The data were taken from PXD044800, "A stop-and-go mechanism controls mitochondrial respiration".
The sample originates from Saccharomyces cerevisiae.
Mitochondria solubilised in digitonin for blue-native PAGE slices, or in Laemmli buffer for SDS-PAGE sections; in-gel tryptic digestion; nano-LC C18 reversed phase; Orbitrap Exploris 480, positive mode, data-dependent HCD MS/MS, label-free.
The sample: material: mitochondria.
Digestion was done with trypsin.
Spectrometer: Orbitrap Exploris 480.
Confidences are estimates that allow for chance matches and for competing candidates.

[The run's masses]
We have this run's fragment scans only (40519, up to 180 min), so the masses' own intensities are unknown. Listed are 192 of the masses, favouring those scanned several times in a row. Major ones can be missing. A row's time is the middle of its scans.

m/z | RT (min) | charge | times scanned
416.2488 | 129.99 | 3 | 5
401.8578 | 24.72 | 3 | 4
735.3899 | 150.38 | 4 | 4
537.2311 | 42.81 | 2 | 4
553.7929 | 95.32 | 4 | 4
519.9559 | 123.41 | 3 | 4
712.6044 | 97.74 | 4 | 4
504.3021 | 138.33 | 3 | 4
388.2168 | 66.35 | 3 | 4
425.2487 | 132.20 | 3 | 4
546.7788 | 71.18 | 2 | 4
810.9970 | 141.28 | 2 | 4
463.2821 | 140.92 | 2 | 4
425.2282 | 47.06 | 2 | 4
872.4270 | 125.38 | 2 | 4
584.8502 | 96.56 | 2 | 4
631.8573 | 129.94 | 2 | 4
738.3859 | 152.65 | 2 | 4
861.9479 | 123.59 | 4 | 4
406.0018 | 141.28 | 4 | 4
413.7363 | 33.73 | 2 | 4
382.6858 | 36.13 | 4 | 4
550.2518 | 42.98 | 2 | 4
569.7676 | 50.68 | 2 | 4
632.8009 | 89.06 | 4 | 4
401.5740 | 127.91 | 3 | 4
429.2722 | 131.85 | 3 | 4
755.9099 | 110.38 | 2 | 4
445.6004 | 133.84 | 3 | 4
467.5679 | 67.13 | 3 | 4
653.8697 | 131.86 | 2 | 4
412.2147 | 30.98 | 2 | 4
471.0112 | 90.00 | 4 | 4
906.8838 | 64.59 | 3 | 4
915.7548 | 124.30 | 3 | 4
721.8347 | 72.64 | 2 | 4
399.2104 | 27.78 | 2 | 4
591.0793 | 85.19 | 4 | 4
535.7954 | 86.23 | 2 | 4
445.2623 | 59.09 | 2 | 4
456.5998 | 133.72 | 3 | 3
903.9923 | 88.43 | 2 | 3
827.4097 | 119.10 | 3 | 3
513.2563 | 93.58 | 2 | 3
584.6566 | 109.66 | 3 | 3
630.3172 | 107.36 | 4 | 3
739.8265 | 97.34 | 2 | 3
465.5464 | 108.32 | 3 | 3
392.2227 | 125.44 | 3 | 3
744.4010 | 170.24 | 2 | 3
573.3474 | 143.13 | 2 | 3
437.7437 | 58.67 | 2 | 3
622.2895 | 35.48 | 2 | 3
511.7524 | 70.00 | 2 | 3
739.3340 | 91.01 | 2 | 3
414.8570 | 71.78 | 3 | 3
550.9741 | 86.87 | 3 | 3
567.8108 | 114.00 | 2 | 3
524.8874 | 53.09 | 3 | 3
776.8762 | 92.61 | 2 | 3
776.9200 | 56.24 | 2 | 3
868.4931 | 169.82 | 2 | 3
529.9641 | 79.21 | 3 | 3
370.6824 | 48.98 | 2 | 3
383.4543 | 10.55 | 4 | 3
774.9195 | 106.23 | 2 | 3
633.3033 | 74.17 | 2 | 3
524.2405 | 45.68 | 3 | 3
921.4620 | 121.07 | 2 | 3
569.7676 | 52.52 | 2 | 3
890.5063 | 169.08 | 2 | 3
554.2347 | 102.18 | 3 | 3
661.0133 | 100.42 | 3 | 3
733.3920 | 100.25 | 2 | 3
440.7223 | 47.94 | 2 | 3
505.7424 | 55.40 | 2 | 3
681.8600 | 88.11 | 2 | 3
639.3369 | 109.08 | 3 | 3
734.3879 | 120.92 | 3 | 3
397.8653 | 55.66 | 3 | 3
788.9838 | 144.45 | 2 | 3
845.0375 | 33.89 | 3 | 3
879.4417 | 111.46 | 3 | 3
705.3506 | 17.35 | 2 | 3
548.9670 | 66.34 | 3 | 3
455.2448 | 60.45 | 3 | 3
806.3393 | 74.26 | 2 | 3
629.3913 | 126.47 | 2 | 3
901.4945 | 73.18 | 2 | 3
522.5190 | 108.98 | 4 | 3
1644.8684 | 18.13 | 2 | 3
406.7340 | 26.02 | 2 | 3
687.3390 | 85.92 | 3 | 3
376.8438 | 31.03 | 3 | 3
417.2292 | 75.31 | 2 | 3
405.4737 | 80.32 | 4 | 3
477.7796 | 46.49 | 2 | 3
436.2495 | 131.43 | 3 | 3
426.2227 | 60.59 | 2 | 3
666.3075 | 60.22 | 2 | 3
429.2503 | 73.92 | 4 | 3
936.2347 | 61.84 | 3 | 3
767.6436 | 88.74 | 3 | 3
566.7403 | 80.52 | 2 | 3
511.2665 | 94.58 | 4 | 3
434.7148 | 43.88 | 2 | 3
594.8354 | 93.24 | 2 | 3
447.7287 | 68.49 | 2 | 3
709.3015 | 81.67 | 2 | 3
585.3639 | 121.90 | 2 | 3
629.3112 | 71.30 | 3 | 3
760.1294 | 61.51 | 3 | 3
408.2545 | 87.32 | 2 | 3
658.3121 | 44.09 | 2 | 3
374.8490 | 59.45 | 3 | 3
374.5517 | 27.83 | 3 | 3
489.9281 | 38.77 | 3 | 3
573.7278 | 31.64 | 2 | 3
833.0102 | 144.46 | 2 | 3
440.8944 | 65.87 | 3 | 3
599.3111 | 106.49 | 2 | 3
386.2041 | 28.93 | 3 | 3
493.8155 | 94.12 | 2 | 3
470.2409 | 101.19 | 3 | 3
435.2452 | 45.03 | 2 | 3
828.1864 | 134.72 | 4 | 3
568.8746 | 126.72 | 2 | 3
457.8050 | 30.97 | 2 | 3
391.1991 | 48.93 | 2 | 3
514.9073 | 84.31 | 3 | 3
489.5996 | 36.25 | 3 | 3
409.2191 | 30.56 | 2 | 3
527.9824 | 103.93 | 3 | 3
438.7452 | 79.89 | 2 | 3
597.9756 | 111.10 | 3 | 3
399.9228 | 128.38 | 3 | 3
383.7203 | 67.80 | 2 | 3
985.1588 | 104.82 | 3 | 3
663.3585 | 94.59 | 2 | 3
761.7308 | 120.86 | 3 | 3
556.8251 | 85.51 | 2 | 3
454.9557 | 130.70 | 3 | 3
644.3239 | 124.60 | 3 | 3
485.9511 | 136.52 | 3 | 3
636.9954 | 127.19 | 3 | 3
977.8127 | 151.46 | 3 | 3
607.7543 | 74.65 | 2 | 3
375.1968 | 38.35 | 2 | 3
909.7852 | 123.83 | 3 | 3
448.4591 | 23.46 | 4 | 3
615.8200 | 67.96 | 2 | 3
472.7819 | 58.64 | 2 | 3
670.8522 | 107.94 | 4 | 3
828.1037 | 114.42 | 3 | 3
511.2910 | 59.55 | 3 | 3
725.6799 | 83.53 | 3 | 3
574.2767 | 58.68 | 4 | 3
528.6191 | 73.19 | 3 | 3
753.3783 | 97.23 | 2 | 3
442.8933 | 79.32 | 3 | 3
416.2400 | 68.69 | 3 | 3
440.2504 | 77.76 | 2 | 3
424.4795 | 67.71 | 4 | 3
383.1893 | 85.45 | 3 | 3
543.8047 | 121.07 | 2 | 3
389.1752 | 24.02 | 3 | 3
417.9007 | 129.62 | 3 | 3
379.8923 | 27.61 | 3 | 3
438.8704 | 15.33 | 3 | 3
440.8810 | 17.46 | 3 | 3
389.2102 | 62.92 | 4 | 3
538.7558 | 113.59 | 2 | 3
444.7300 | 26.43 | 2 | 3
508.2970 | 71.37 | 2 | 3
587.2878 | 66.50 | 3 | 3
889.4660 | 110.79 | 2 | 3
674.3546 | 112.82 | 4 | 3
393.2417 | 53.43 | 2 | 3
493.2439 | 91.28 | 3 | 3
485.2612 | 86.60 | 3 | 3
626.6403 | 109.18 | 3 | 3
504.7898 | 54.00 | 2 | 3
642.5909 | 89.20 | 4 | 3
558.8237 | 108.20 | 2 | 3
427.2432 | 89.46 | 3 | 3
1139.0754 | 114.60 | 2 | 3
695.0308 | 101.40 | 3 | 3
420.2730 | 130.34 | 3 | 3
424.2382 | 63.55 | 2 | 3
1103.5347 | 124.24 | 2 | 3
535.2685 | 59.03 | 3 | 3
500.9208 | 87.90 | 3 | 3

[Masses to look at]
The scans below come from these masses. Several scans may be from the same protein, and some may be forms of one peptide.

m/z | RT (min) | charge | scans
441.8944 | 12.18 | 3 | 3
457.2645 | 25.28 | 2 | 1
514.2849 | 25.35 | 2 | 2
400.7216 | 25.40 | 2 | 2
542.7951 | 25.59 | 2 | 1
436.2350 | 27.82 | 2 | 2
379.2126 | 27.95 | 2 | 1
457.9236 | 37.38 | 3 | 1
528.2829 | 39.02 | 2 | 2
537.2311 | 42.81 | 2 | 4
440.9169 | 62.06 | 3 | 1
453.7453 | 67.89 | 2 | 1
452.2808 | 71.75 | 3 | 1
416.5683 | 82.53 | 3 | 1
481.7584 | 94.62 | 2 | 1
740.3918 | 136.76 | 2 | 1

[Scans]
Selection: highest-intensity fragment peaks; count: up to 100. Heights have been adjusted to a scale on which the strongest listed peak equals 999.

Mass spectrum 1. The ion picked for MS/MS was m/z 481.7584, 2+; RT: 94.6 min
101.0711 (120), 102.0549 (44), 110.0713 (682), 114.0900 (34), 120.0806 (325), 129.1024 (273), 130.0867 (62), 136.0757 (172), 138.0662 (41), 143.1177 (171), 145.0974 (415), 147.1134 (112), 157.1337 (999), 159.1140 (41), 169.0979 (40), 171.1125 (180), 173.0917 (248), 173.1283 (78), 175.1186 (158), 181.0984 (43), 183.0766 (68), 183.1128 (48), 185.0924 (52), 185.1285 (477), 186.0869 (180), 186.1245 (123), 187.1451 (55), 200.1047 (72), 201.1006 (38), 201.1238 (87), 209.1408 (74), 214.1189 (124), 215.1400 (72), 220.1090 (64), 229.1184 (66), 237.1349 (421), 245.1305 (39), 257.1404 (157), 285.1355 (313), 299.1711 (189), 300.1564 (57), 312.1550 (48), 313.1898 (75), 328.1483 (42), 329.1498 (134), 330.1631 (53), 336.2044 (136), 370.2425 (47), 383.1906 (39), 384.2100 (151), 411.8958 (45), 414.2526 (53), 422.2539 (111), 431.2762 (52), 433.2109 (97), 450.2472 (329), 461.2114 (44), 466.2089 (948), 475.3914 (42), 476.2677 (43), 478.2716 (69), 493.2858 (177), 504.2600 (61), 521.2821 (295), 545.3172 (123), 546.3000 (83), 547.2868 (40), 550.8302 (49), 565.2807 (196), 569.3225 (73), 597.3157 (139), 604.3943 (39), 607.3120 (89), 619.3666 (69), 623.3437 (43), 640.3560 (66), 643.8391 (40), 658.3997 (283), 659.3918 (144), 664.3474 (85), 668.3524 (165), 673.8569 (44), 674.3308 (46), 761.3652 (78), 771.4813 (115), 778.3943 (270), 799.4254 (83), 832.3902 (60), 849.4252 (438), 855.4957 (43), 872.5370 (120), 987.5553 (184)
First choice: IANVVHFY
How sure: very strong, 99%
Other possibilities: none
Peak assignments:
- immonium H, 110.0713
- immonium F, 120.0806
- immonium Y, 136.0757
- a2, 157.1337
- b2, 185.1285
- b3, 299.1711
- internal-NVV, 313.1898
- y2, 329.1498
- internal-VVH, 336.2044
- internal-NVVH, 450.2472
- y3, 466.2089
- y4, 565.2807
- y5, 664.3474
- y6-NH3, 761.3652
- y6, 778.3943
- y7, 849.4252

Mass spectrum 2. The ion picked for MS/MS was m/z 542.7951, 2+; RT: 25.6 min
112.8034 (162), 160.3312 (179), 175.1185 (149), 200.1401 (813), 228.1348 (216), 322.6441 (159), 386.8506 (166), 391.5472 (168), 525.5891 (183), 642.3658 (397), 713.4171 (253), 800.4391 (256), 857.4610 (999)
First choice: NIGSAPNAK[Carbamidomethyl]R
How sure: moderate, 70%
Other possibilities: something unlisted, very weak, 30%
Peak assignments:
- y1, 175.1185
- a2, 200.1401
- b2, 228.1348
- y5, 642.3658
- y6, 713.4171
- y7, 800.4391
- y8, 857.4610

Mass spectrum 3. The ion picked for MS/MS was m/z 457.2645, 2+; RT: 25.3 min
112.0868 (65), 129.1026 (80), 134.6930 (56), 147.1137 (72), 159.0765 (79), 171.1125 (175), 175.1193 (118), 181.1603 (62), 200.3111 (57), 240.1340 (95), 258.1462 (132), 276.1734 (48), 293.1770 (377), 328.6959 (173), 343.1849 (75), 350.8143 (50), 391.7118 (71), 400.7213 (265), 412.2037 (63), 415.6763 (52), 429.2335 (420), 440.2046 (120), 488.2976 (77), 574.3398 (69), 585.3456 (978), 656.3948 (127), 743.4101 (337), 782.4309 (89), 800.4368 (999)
First choice: IGSAPNAKR
How sure: very strong, 99%
Other possibilities: none
Peak assignments:
- immonium R-NH3, 112.0868
- internal-SA, 159.0765
- b2, 171.1125
- y1, 175.1193
- b3-H2O, 240.1340
- b3, 258.1462
- y5²⁺, 293.1770
- y6²⁺, 328.6959
- y8-H2O²⁺, 391.7118
- y8²⁺, 400.7213
- y4, 488.2976
- y5, 585.3456
- y7, 743.4101
- y8-H2O, 782.4309
- y8, 800.4368

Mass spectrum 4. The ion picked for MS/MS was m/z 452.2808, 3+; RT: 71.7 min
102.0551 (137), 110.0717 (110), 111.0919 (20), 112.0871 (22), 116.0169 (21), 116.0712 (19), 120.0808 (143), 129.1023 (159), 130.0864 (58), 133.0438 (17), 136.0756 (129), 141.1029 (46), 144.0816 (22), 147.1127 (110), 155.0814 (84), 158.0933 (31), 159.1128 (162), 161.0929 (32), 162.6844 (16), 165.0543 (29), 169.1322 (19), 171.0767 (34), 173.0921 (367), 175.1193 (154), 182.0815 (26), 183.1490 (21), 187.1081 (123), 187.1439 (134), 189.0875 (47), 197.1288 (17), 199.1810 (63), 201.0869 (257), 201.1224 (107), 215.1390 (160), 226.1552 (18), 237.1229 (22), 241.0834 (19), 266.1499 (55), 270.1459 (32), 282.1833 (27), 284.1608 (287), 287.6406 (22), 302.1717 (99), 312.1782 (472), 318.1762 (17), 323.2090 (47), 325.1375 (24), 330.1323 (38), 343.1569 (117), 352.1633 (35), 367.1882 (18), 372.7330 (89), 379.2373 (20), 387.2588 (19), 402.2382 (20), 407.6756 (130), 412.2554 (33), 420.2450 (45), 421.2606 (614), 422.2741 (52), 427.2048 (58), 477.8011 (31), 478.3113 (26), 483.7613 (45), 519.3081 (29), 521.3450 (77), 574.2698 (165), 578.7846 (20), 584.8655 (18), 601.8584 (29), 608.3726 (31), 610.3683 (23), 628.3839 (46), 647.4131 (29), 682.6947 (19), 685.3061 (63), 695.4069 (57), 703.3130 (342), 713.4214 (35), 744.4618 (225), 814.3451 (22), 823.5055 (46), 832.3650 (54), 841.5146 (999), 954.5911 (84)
First choice: VSTLIPPKVVSSK
How sure: very strong, 99%
Other possibilities: none
Peak assignments:
- y1-H2O, 129.1023
- y1-NH3, 130.0864
- y1, 147.1127
- a2, 159.1128
- y3²⁺, 161.0929
- b2, 187.1081
- b3-H2O, 270.1459
- internal-STL-H2O, 284.1608
- internal-STL, 302.1717
- internal-PPK, 323.2090
- y7²⁺, 372.7330
- y4-H2O, 402.2382
- y8-H2O²⁺, 412.2554
- y4, 420.2450
- y8²⁺, 421.2606
- internal-PPKV, 422.2741
- y9²⁺, 477.8011
- y5, 519.3081
- internal-PPKVV, 521.3450
- y11²⁺, 584.8655
- internal-PPKVVS, 608.3726
- y12²⁺, 628.3839
- y6, 647.4131
- y7, 744.4618
- y8-H2O, 823.5055
- y8, 841.5146
- y9, 954.5911

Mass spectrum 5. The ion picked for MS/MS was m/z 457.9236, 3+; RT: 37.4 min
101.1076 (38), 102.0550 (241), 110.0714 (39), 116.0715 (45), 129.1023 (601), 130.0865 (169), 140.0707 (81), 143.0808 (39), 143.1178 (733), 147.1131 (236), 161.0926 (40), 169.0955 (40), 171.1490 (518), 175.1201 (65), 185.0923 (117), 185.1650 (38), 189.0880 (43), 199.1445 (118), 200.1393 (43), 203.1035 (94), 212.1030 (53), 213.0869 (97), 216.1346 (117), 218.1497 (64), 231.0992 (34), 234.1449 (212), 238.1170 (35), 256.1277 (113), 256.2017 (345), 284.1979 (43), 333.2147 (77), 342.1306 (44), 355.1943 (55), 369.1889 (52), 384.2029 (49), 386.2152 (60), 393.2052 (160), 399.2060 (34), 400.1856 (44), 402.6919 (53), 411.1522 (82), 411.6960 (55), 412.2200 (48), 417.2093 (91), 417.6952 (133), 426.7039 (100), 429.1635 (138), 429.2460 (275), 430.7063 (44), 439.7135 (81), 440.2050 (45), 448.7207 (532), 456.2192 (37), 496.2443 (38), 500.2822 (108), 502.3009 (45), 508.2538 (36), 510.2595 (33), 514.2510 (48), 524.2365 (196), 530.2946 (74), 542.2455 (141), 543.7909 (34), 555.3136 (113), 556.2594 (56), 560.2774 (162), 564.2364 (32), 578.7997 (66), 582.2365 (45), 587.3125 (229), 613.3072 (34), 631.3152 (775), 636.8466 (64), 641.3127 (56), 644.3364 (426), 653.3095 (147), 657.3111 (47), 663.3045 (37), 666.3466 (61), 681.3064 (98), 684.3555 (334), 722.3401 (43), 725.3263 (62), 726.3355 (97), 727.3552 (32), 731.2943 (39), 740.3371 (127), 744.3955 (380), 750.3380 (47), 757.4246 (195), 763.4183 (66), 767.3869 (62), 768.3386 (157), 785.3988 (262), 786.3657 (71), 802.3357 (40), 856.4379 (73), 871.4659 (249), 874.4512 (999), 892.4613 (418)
First choice: VVSSKNIGSAPNAK
How sure: very strong, 99%
Other possibilities: none
Peak assignments:
- immonium K, 101.1076
- y1-H2O, 129.1023
- y1-NH3, 130.0865
- y1, 147.1131
- a2, 171.1490
- b2, 199.1445
- y2-H2O, 200.1393
- y2, 218.1497
- internal-SAP-H2O, 238.1170
- internal-SAP, 256.1277
- b4-H2O, 355.1943
- y4-NH3, 412.2200
- internal-SSKN, 417.2093
- y4, 429.2460
- y5, 500.2822
- y12-NH3²⁺, 578.7997
- y6, 587.3125
- y13²⁺, 636.8466
- y7, 644.3364
- y8, 757.4246
- y9, 871.4659

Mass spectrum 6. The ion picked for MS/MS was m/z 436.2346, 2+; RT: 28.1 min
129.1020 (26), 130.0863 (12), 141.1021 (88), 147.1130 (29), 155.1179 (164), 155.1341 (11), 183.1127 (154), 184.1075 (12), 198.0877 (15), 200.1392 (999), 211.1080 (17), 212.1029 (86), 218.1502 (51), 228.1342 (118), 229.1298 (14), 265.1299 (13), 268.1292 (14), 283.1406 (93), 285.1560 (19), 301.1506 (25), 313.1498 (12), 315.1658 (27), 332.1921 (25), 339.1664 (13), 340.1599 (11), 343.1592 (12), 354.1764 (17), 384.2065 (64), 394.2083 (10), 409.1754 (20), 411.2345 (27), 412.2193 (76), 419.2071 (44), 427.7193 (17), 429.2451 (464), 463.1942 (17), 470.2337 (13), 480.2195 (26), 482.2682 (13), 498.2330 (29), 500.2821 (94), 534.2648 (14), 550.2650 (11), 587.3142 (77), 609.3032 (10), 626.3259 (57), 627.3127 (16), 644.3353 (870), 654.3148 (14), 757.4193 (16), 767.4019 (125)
Compared with scan 5, this peptide measures about 500.29 Da lighter. Recurring here: scan 5's y1, y2, y4, y5, y6, y7 and y8.
First choice: NIGSAPNAK
How sure: very strong, 99%
Other possibilities: none
Peak assignments:
- y1-H2O, 129.1020
- y1-NH3, 130.0863
- y1, 147.1130
- internal-PN-CO, 184.1075
- a2, 200.1392
- b2-NH3, 211.1080
- internal-PN, 212.1029
- y2, 218.1502
- b2, 228.1342
- b3-NH3, 268.1292
- internal-APN, 283.1406
- b3, 285.1560
- internal-GSAP, 313.1498
- y3-NH3, 315.1658
- y3, 332.1921
- b4-H2O, 354.1764
- y4-H2O, 411.2345
- y4-NH3, 412.2193
- precursor-NH3²⁺, 427.7193
- y4, 429.2451
- y5, 500.2821
- y6, 587.3142
- y7-H2O, 626.3259
- y7-NH3, 627.3127
- y7, 644.3353
- b7, 654.3148
- y8, 757.4193

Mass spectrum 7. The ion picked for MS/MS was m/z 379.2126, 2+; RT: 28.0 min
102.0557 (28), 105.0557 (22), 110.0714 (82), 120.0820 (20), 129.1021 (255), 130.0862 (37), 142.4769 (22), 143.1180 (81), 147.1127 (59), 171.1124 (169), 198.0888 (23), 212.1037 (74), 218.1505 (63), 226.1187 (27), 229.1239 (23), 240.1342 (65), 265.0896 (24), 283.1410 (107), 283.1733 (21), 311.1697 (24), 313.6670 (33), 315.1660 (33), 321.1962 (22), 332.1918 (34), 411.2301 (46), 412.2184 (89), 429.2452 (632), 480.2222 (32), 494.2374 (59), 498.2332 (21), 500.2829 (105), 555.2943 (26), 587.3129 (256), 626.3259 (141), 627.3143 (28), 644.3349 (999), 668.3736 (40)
Against scan 6, the neutral mass is about 114.04 Da lighter. The peaks in common include scan 6's y1, y2, y3, y4, y5, y6 and y7. Shifted by that mass: scan 6's b3 to 171.1124 (b2 here).
First choice: IGSAPNAK
How sure: very strong, 99%
Other possibilities: none
Peak assignments:
- y1-H2O, 129.1021
- y1-NH3, 130.0862
- a2, 143.1180
- y1, 147.1127
- b2, 171.1124
- internal-PN, 212.1037
- y2, 218.1505
- b3-H2O, 240.1342
- internal-APN, 283.1410
- b4-H2O, 311.1697
- y7-H2O²⁺, 313.6670
- y3-NH3, 315.1660
- y3, 332.1918
- y4-NH3, 412.2184
- y4, 429.2452
- y5, 500.2829
- y6, 587.3129
- y7-H2O, 626.3259
- y7-NH3, 627.3143
- y7, 644.3349

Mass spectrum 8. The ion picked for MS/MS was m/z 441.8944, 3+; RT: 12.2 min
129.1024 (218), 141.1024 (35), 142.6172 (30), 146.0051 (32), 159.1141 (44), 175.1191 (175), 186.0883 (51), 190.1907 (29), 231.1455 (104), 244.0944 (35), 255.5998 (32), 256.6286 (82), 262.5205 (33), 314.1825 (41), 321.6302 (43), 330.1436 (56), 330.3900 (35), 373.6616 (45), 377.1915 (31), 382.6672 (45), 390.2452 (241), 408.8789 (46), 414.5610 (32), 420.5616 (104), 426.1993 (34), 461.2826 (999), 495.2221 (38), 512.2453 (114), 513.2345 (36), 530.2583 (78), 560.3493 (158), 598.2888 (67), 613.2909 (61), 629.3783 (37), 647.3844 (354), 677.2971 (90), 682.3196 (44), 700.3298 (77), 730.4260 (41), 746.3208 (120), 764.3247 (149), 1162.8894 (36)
First choice: KANESM[Oxidation]SVASKR
How sure: very strong, 99%
Other possibilities: none
Peak assignments:
- y1, 175.1191
- internal-AN, 186.0883
- y4²⁺, 231.1455
- internal-NE, 244.0944
- b5-H2O²⁺, 256.6286
- b3, 314.1825
- b6-H2O²⁺, 330.1436
- b7-H2O²⁺, 373.6616
- b7²⁺, 382.6672
- y3, 390.2452
- precursor-CH4SO³⁺, 420.5616
- b4-NH3, 426.1993
- y4, 461.2826
- b5-H2O, 512.2453
- b5-NH3, 513.2345
- b5, 530.2583
- y5, 560.3493
- y11²⁺, 598.2888
- b6-CH4SO, 613.2909
- y6-H2O, 629.3783
- y6, 647.3844
- b6, 677.2971
- b7-CH4SO, 700.3298
- y7-CH4SO, 730.4260
- b7-H2O, 746.3208
- b7, 764.3247

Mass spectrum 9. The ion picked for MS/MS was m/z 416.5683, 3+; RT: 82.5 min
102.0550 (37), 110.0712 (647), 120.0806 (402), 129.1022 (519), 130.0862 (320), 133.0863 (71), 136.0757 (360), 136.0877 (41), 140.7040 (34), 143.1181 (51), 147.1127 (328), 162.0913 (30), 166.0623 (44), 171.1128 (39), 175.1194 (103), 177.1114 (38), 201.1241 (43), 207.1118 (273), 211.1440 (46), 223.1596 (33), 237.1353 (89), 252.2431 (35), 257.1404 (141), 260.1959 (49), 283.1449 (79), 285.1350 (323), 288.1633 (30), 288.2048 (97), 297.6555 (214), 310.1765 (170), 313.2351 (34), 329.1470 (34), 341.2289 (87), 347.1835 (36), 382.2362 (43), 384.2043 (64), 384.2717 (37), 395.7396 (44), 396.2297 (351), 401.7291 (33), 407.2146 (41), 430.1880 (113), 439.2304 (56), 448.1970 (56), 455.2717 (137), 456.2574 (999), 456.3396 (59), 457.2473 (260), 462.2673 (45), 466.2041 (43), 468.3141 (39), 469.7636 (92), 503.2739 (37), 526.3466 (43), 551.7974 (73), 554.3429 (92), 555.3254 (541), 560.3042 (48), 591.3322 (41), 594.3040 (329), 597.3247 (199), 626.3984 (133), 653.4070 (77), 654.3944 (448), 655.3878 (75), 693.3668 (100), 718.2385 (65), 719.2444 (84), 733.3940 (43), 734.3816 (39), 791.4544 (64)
First choice: RIAN[Deamidated]VVHFYK
How sure: very strong, 98%
Other possibilities: none
Peak assignments:
- immonium H, 110.0712
- immonium F, 120.0806
- y1-H2O, 129.1022
- y1-NH3, 130.0862
- immonium Y, 136.0757
- y1, 147.1127
- internal-VH, 237.1353
- internal-HF-CO, 257.1404
- internal-HF, 285.1350
- y4²⁺, 297.6555
- y2, 310.1765
- a3, 313.2351
- b3, 341.2289
- internal-VHF, 384.2043
- b7²⁺, 396.2297
- b4-NH3, 439.2304
- internal-HFY, 448.1970
- b4, 456.2574
- y3, 457.2473
- b8²⁺, 469.7636
- b5, 555.3254
- y4, 594.3040
- a6, 626.3984
- b6, 654.3944
- y5, 693.3668
- b7, 791.4544

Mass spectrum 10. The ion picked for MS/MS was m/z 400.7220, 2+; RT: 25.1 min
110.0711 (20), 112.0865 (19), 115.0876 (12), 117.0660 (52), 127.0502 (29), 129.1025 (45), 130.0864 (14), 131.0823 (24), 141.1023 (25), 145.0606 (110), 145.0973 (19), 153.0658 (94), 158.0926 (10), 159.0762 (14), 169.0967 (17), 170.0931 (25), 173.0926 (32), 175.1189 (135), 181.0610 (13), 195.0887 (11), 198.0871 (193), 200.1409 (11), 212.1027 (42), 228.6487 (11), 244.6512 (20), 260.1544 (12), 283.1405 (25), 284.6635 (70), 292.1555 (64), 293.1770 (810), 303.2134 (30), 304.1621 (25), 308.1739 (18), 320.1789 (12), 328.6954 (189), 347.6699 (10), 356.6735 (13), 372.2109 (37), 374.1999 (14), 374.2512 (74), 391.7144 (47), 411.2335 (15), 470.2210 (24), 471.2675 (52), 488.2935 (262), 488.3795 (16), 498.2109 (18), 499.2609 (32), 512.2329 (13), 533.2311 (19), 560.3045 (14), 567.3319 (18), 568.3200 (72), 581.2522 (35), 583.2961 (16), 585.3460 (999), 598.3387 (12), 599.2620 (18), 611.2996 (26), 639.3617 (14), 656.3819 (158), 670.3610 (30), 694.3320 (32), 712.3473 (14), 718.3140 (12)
Against scan 3, this peptide measures about 113.09 Da lighter. Shared peaks include that scan's y1, y4, y5, y5²⁺ and y6²⁺. Moved by the same mass: that scan's b3 to 145.0606 (b2 here).
First choice: GSAPNAKR
How sure: very strong, 99%
Other possibilities: none
Peak assignments:
- immonium R-NH3, 112.0865
- a2, 117.0660
- b2-H2O, 127.0502
- internal-SA-CO, 131.0823
- internal-AP-CO, 141.1023
- b2, 145.0606
- y1-NH3, 158.0926
- internal-SA, 159.0762
- internal-AP, 169.0967
- y1, 175.1189
- b3-H2O, 198.0871
- internal-AK, 200.1409
- internal-PN, 212.1027
- y4²⁺, 244.6512
- internal-APN, 283.1405
- y5-NH3²⁺, 284.6635
- y5²⁺, 293.1770
- y2, 303.2134
- y6-NH3²⁺, 320.1789
- y6²⁺, 328.6954
- y7²⁺, 372.2109
- y3, 374.2512
- precursor-H2O²⁺, 391.7144
- internal-PNAK, 411.2335
- y4-NH3, 471.2675
- y4, 488.2935
- y5-NH3, 568.3200
- y5, 585.3460
- y6-NH3, 639.3617
- y6, 656.3819

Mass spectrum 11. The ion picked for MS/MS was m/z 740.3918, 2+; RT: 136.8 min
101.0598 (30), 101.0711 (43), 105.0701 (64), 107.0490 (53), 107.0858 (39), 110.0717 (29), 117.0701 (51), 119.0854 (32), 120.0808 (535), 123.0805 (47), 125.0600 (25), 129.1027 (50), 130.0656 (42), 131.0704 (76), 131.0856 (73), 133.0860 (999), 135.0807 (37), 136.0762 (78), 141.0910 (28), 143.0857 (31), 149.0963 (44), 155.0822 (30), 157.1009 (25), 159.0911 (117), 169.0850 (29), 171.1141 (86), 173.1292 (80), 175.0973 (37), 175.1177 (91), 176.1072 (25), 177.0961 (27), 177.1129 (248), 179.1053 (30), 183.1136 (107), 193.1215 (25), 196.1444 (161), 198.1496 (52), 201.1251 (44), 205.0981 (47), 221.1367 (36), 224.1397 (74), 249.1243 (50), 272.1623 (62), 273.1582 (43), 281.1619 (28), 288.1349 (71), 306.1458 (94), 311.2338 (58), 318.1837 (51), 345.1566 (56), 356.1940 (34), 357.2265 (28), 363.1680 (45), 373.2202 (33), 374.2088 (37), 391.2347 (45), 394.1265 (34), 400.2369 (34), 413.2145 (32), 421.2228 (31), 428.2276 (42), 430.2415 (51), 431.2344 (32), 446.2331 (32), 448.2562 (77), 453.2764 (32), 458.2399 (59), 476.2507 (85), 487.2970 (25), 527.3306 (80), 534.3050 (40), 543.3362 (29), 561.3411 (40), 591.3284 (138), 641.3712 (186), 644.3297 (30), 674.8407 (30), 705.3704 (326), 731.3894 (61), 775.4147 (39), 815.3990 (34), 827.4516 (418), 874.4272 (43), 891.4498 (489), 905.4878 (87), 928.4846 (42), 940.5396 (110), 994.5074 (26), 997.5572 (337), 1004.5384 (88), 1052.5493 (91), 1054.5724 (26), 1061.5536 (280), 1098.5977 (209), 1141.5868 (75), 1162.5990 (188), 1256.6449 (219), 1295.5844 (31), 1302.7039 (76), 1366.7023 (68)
First choice: IGFTGLWNGLM[Oxidation]VR
How sure: very strong, 99%
Other possibilities: none
Peak assignments:
- immonium F, 120.0808
- immonium W, 159.0911
- b2, 171.1141
- y1, 175.1177
- internal-TGL, 272.1623
- internal-GFT-H2O, 288.1349
- internal-GFT, 306.1458
- b3, 318.1837
- y3-CH4SO, 357.2265
- internal-GFTG, 363.1680
- y3, 421.2228
- y7²⁺, 446.2331
- a5, 448.2562
- b5-H2O, 458.2399
- b5, 476.2507
- y5-CH4SO, 527.3306
- y4, 534.3050
- y5, 591.3284
- y6-CH4SO, 641.3712
- y12-H2O²⁺, 674.8407
- y6, 705.3704
- precursor-H2O²⁺, 731.3894
- b7, 775.4147
- y7-CH4SO, 827.4516
- y7-NH3, 874.4272
- y7, 891.4498
- b9-H2O, 928.4846
- y8-CH4SO, 940.5396
- y9-CH4SO, 997.5572
- y8, 1004.5384
- y9, 1061.5536
- y10, 1162.5990
- y12-CH4SO, 1302.7039
- y12, 1366.7023

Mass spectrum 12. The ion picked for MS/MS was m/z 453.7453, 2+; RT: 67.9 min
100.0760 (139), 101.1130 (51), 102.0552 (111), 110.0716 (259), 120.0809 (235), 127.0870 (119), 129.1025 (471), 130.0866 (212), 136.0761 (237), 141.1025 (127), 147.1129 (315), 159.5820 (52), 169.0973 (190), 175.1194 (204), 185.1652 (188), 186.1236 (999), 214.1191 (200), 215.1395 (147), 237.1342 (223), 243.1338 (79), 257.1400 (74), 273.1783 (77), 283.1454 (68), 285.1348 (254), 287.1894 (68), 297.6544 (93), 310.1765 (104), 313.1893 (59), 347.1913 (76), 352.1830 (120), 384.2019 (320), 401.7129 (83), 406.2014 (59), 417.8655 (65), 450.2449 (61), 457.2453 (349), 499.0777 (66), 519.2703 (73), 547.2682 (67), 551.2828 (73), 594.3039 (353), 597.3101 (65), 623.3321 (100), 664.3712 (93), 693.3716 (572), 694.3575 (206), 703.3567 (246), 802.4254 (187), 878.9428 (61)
Relative to scan 9, the neutral mass is about 341.21 Da lighter. Recurring here: scan 9's y1, y2, y3, y4, y4²⁺ and y5. Shifted by that mass: scan 9's b5 to 214.1191 (b2 here), b6 to 313.1893 (b3 here), b7 to 450.2449 (b4 here).
First choice: NVVHFYK
How sure: strong, 95%
Other possibilities: none
Peak assignments:
- immonium H, 110.0716
- immonium F, 120.0809
- y1-H2O, 129.1025
- y1-NH3, 130.0866
- immonium Y, 136.0761
- y1, 147.1129
- a2, 186.1236
- b2, 214.1191
- internal-VH, 237.1342
- internal-HF-CO, 257.1400
- internal-HF, 285.1348
- y4²⁺, 297.6544
- y2, 310.1765
- b3, 313.1893
- y5²⁺, 347.1913
- internal-VHF, 384.2019
- b4, 450.2449
- y3, 457.2453
- internal-VHFY, 547.2682
- y4, 594.3039
- b5, 597.3101
- y5, 693.3716

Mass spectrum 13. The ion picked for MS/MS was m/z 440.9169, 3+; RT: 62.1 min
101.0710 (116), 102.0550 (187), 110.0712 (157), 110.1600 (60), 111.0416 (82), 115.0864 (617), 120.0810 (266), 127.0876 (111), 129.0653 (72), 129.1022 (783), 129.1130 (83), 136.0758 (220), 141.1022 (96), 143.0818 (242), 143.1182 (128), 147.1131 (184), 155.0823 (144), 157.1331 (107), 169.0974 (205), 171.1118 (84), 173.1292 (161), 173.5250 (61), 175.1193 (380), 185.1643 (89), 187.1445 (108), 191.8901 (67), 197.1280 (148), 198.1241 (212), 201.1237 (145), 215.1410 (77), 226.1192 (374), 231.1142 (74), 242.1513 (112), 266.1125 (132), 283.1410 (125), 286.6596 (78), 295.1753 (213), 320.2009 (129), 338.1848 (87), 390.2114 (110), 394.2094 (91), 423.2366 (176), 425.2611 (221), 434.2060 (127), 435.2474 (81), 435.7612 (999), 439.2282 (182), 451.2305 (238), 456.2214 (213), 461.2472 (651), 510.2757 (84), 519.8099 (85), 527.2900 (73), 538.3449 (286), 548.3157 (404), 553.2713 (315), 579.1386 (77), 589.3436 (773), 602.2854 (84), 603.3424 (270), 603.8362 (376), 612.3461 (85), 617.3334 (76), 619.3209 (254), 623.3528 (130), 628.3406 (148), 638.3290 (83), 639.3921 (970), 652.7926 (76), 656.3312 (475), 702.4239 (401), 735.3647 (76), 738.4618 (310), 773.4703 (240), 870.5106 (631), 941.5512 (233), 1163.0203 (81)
First choice: PQGPAPAIKANTR
How sure: very strong, 99%
Other possibilities: none
Peak assignments:
- immonium Q, 101.0710
- internal-GP-CO, 127.0876
- immonium R, 129.1130
- internal-PA-CO, 141.1022
- internal-GP, 155.0823
- internal-PA, 169.0974
- y1, 175.1193
- a2, 198.1241
- b2, 226.1192
- b3-NH3, 266.1125
- b3, 283.1410
- y5-NH3²⁺, 286.6596
- y5²⁺, 295.1753
- y3, 390.2114
- a5, 423.2366
- b5-NH3, 434.2060
- precursor-NH3³⁺, 435.2474
- y8²⁺, 435.7612
- b5, 451.2305
- y4, 461.2472
- y10²⁺, 519.8099
- y11²⁺, 548.3157
- y5, 589.3436
- b7-NH3, 602.2854
- y12-H2O²⁺, 603.3424
- y12-NH3²⁺, 603.8362
- y12²⁺, 612.3461
- b7, 619.3209
- y6, 702.4239
- y7, 773.4703
- y8, 870.5106
- y9, 941.5512

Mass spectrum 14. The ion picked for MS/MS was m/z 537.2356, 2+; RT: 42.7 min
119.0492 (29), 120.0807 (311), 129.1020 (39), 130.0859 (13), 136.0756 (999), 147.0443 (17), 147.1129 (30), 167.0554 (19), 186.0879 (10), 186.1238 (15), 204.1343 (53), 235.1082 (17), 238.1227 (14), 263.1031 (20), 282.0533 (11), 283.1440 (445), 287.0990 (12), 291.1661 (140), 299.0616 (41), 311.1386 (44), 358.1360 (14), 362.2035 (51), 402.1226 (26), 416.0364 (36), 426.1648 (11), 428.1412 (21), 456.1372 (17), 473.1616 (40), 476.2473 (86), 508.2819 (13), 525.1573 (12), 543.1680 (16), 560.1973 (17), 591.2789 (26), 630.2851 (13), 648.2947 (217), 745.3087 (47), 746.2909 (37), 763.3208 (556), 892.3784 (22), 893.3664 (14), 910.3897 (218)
First choice: YFDGDNASGK
How sure: strong, 90%
Other possibilities: none
Peak assignments:
- immonium F, 120.0807
- y1-H2O, 129.1020
- y1-NH3, 130.0859
- immonium Y, 136.0756
- y1, 147.1129
- internal-NA, 186.0879
- y2-H2O, 186.1238
- y2, 204.1343
- internal-FD-CO, 235.1082
- internal-FD, 263.1031
- a2, 283.1440
- internal-GDN, 287.0990
- y3, 291.1661
- b2, 311.1386
- internal-GDNA, 358.1360
- y4, 362.2035
- internal-DGDN, 402.1226
- b3, 426.1648
- y5, 476.2473
- y6, 591.2789
- y7-H2O, 630.2851
- y7, 648.2947
- y8-H2O, 745.3087
- y8-NH3, 746.2909
- y8, 763.3208
- y9-H2O, 892.3784
- y9-NH3, 893.3664
- y9, 910.3897

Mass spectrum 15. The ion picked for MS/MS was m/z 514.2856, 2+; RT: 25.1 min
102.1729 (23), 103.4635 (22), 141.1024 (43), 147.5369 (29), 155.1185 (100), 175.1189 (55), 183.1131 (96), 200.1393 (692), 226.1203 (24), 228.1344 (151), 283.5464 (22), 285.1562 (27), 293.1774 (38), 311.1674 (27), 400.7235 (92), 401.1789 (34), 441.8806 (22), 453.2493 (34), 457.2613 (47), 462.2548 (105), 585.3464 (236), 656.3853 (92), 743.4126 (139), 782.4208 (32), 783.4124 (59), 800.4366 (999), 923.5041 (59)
Against scan 3, the neutral mass is about 114.04 Da heavier. Recurring here: scan 3's y1, y5, y5²⁺, y7, y8 and y8²⁺. Moved by the same mass: scan 3's b2 to 285.1562 (b3 here).
First choice: NIGSAPNAKR
How sure: very strong, 99%
Other possibilities: none
Peak assignments:
- y1, 175.1189
- a2, 200.1393
- b2, 228.1344
- b3, 285.1562
- y5²⁺, 293.1774
- y8²⁺, 400.7235
- y9²⁺, 457.2613
- y5, 585.3464
- y6, 656.3853
- y7, 743.4126
- y8-H2O, 782.4208
- y8-NH3, 783.4124
- y8, 800.4366

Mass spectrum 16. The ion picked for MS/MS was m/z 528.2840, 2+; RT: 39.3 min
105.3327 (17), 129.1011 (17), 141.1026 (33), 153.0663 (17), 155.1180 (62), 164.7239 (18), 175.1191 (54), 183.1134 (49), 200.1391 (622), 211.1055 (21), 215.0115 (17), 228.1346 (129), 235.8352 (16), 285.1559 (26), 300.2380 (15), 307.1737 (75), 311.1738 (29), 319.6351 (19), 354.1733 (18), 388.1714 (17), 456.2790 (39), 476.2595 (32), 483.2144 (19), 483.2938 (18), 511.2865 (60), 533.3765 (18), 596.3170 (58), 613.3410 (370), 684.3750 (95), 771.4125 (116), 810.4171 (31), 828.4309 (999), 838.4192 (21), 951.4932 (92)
Against scan 15, this peptide measures about 28.00 Da heavier. The peaks in common include that scan's b2, b3 and y1. Moved by the same mass, divided by the ion's charge: that scan's y5 to 613.3410, y5²⁺ to 307.1737, y6 to 684.3750, y7 to 771.4125, y8 to 828.4309.
First choice: NIGSAPNAK[Formyl]R
How sure: strong, 90%
Other possibilities: none
Peak assignments:
- y1, 175.1191
- a2, 200.1391
- b2-NH3, 211.1055
- b2, 228.1346
- b3, 285.1559
- y5²⁺, 307.1737
- b4-H2O, 354.1733
- y5-NH3, 596.3170
- y5, 613.3410
- y6, 684.3750
- y7, 771.4125
- y8-H2O, 810.4171
- y8, 828.4309

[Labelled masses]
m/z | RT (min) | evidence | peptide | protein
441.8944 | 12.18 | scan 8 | KANESM[Oxidation]SVASKR | PIC2
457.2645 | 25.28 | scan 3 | IGSAPNAKR | ATP17
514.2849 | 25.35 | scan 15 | NIGSAPNAKR | ATP17
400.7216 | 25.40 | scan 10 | GSAPNAKR | ATP17
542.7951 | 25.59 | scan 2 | NIGSAPNAK[Carbamidomethyl]R (uncertain) | ATP17, if the peptide is right
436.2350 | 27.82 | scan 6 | NIGSAPNAK | ATP17
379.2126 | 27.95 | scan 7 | IGSAPNAK | ATP17
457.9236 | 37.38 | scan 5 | VVSSKNIGSAPNAK | ATP17
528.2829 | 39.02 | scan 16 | NIGSAPNAK[Formyl]R | ATP17
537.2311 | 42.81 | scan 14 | YFDGDNASGK | ATP17
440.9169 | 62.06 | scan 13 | PQGPAPAIKANTR | ATP17
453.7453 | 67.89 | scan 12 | NVVHFYK | ATP17
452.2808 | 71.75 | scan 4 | VSTLIPPKVVSSK | ATP17
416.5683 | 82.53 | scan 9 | RIAN[Deamidated]VVHFYK | ATP17
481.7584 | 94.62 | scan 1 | IANVVHFY | ATP17
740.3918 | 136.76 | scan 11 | IGFTGLWNGLM[Oxidation]VR | PIC2

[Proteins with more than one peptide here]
- Scans 1, 3, 4, 5, 6, 7, 9, 10, 12, 13, 14, 15 and 16: 12 peptides of ATP synthase subunit f, mitochondrial (ATP17, Q06405). These scans cover residues 7-38, 41-53 and 61-70 of its 101 residues. Scan 2 may belong here too.
- Scans 8 and 11: 2 peptides of Mitochondrial phosphate carrier protein 2 (PIC2, P40035). These scans cover residues 244-255 and 260-272 of its 300 residues.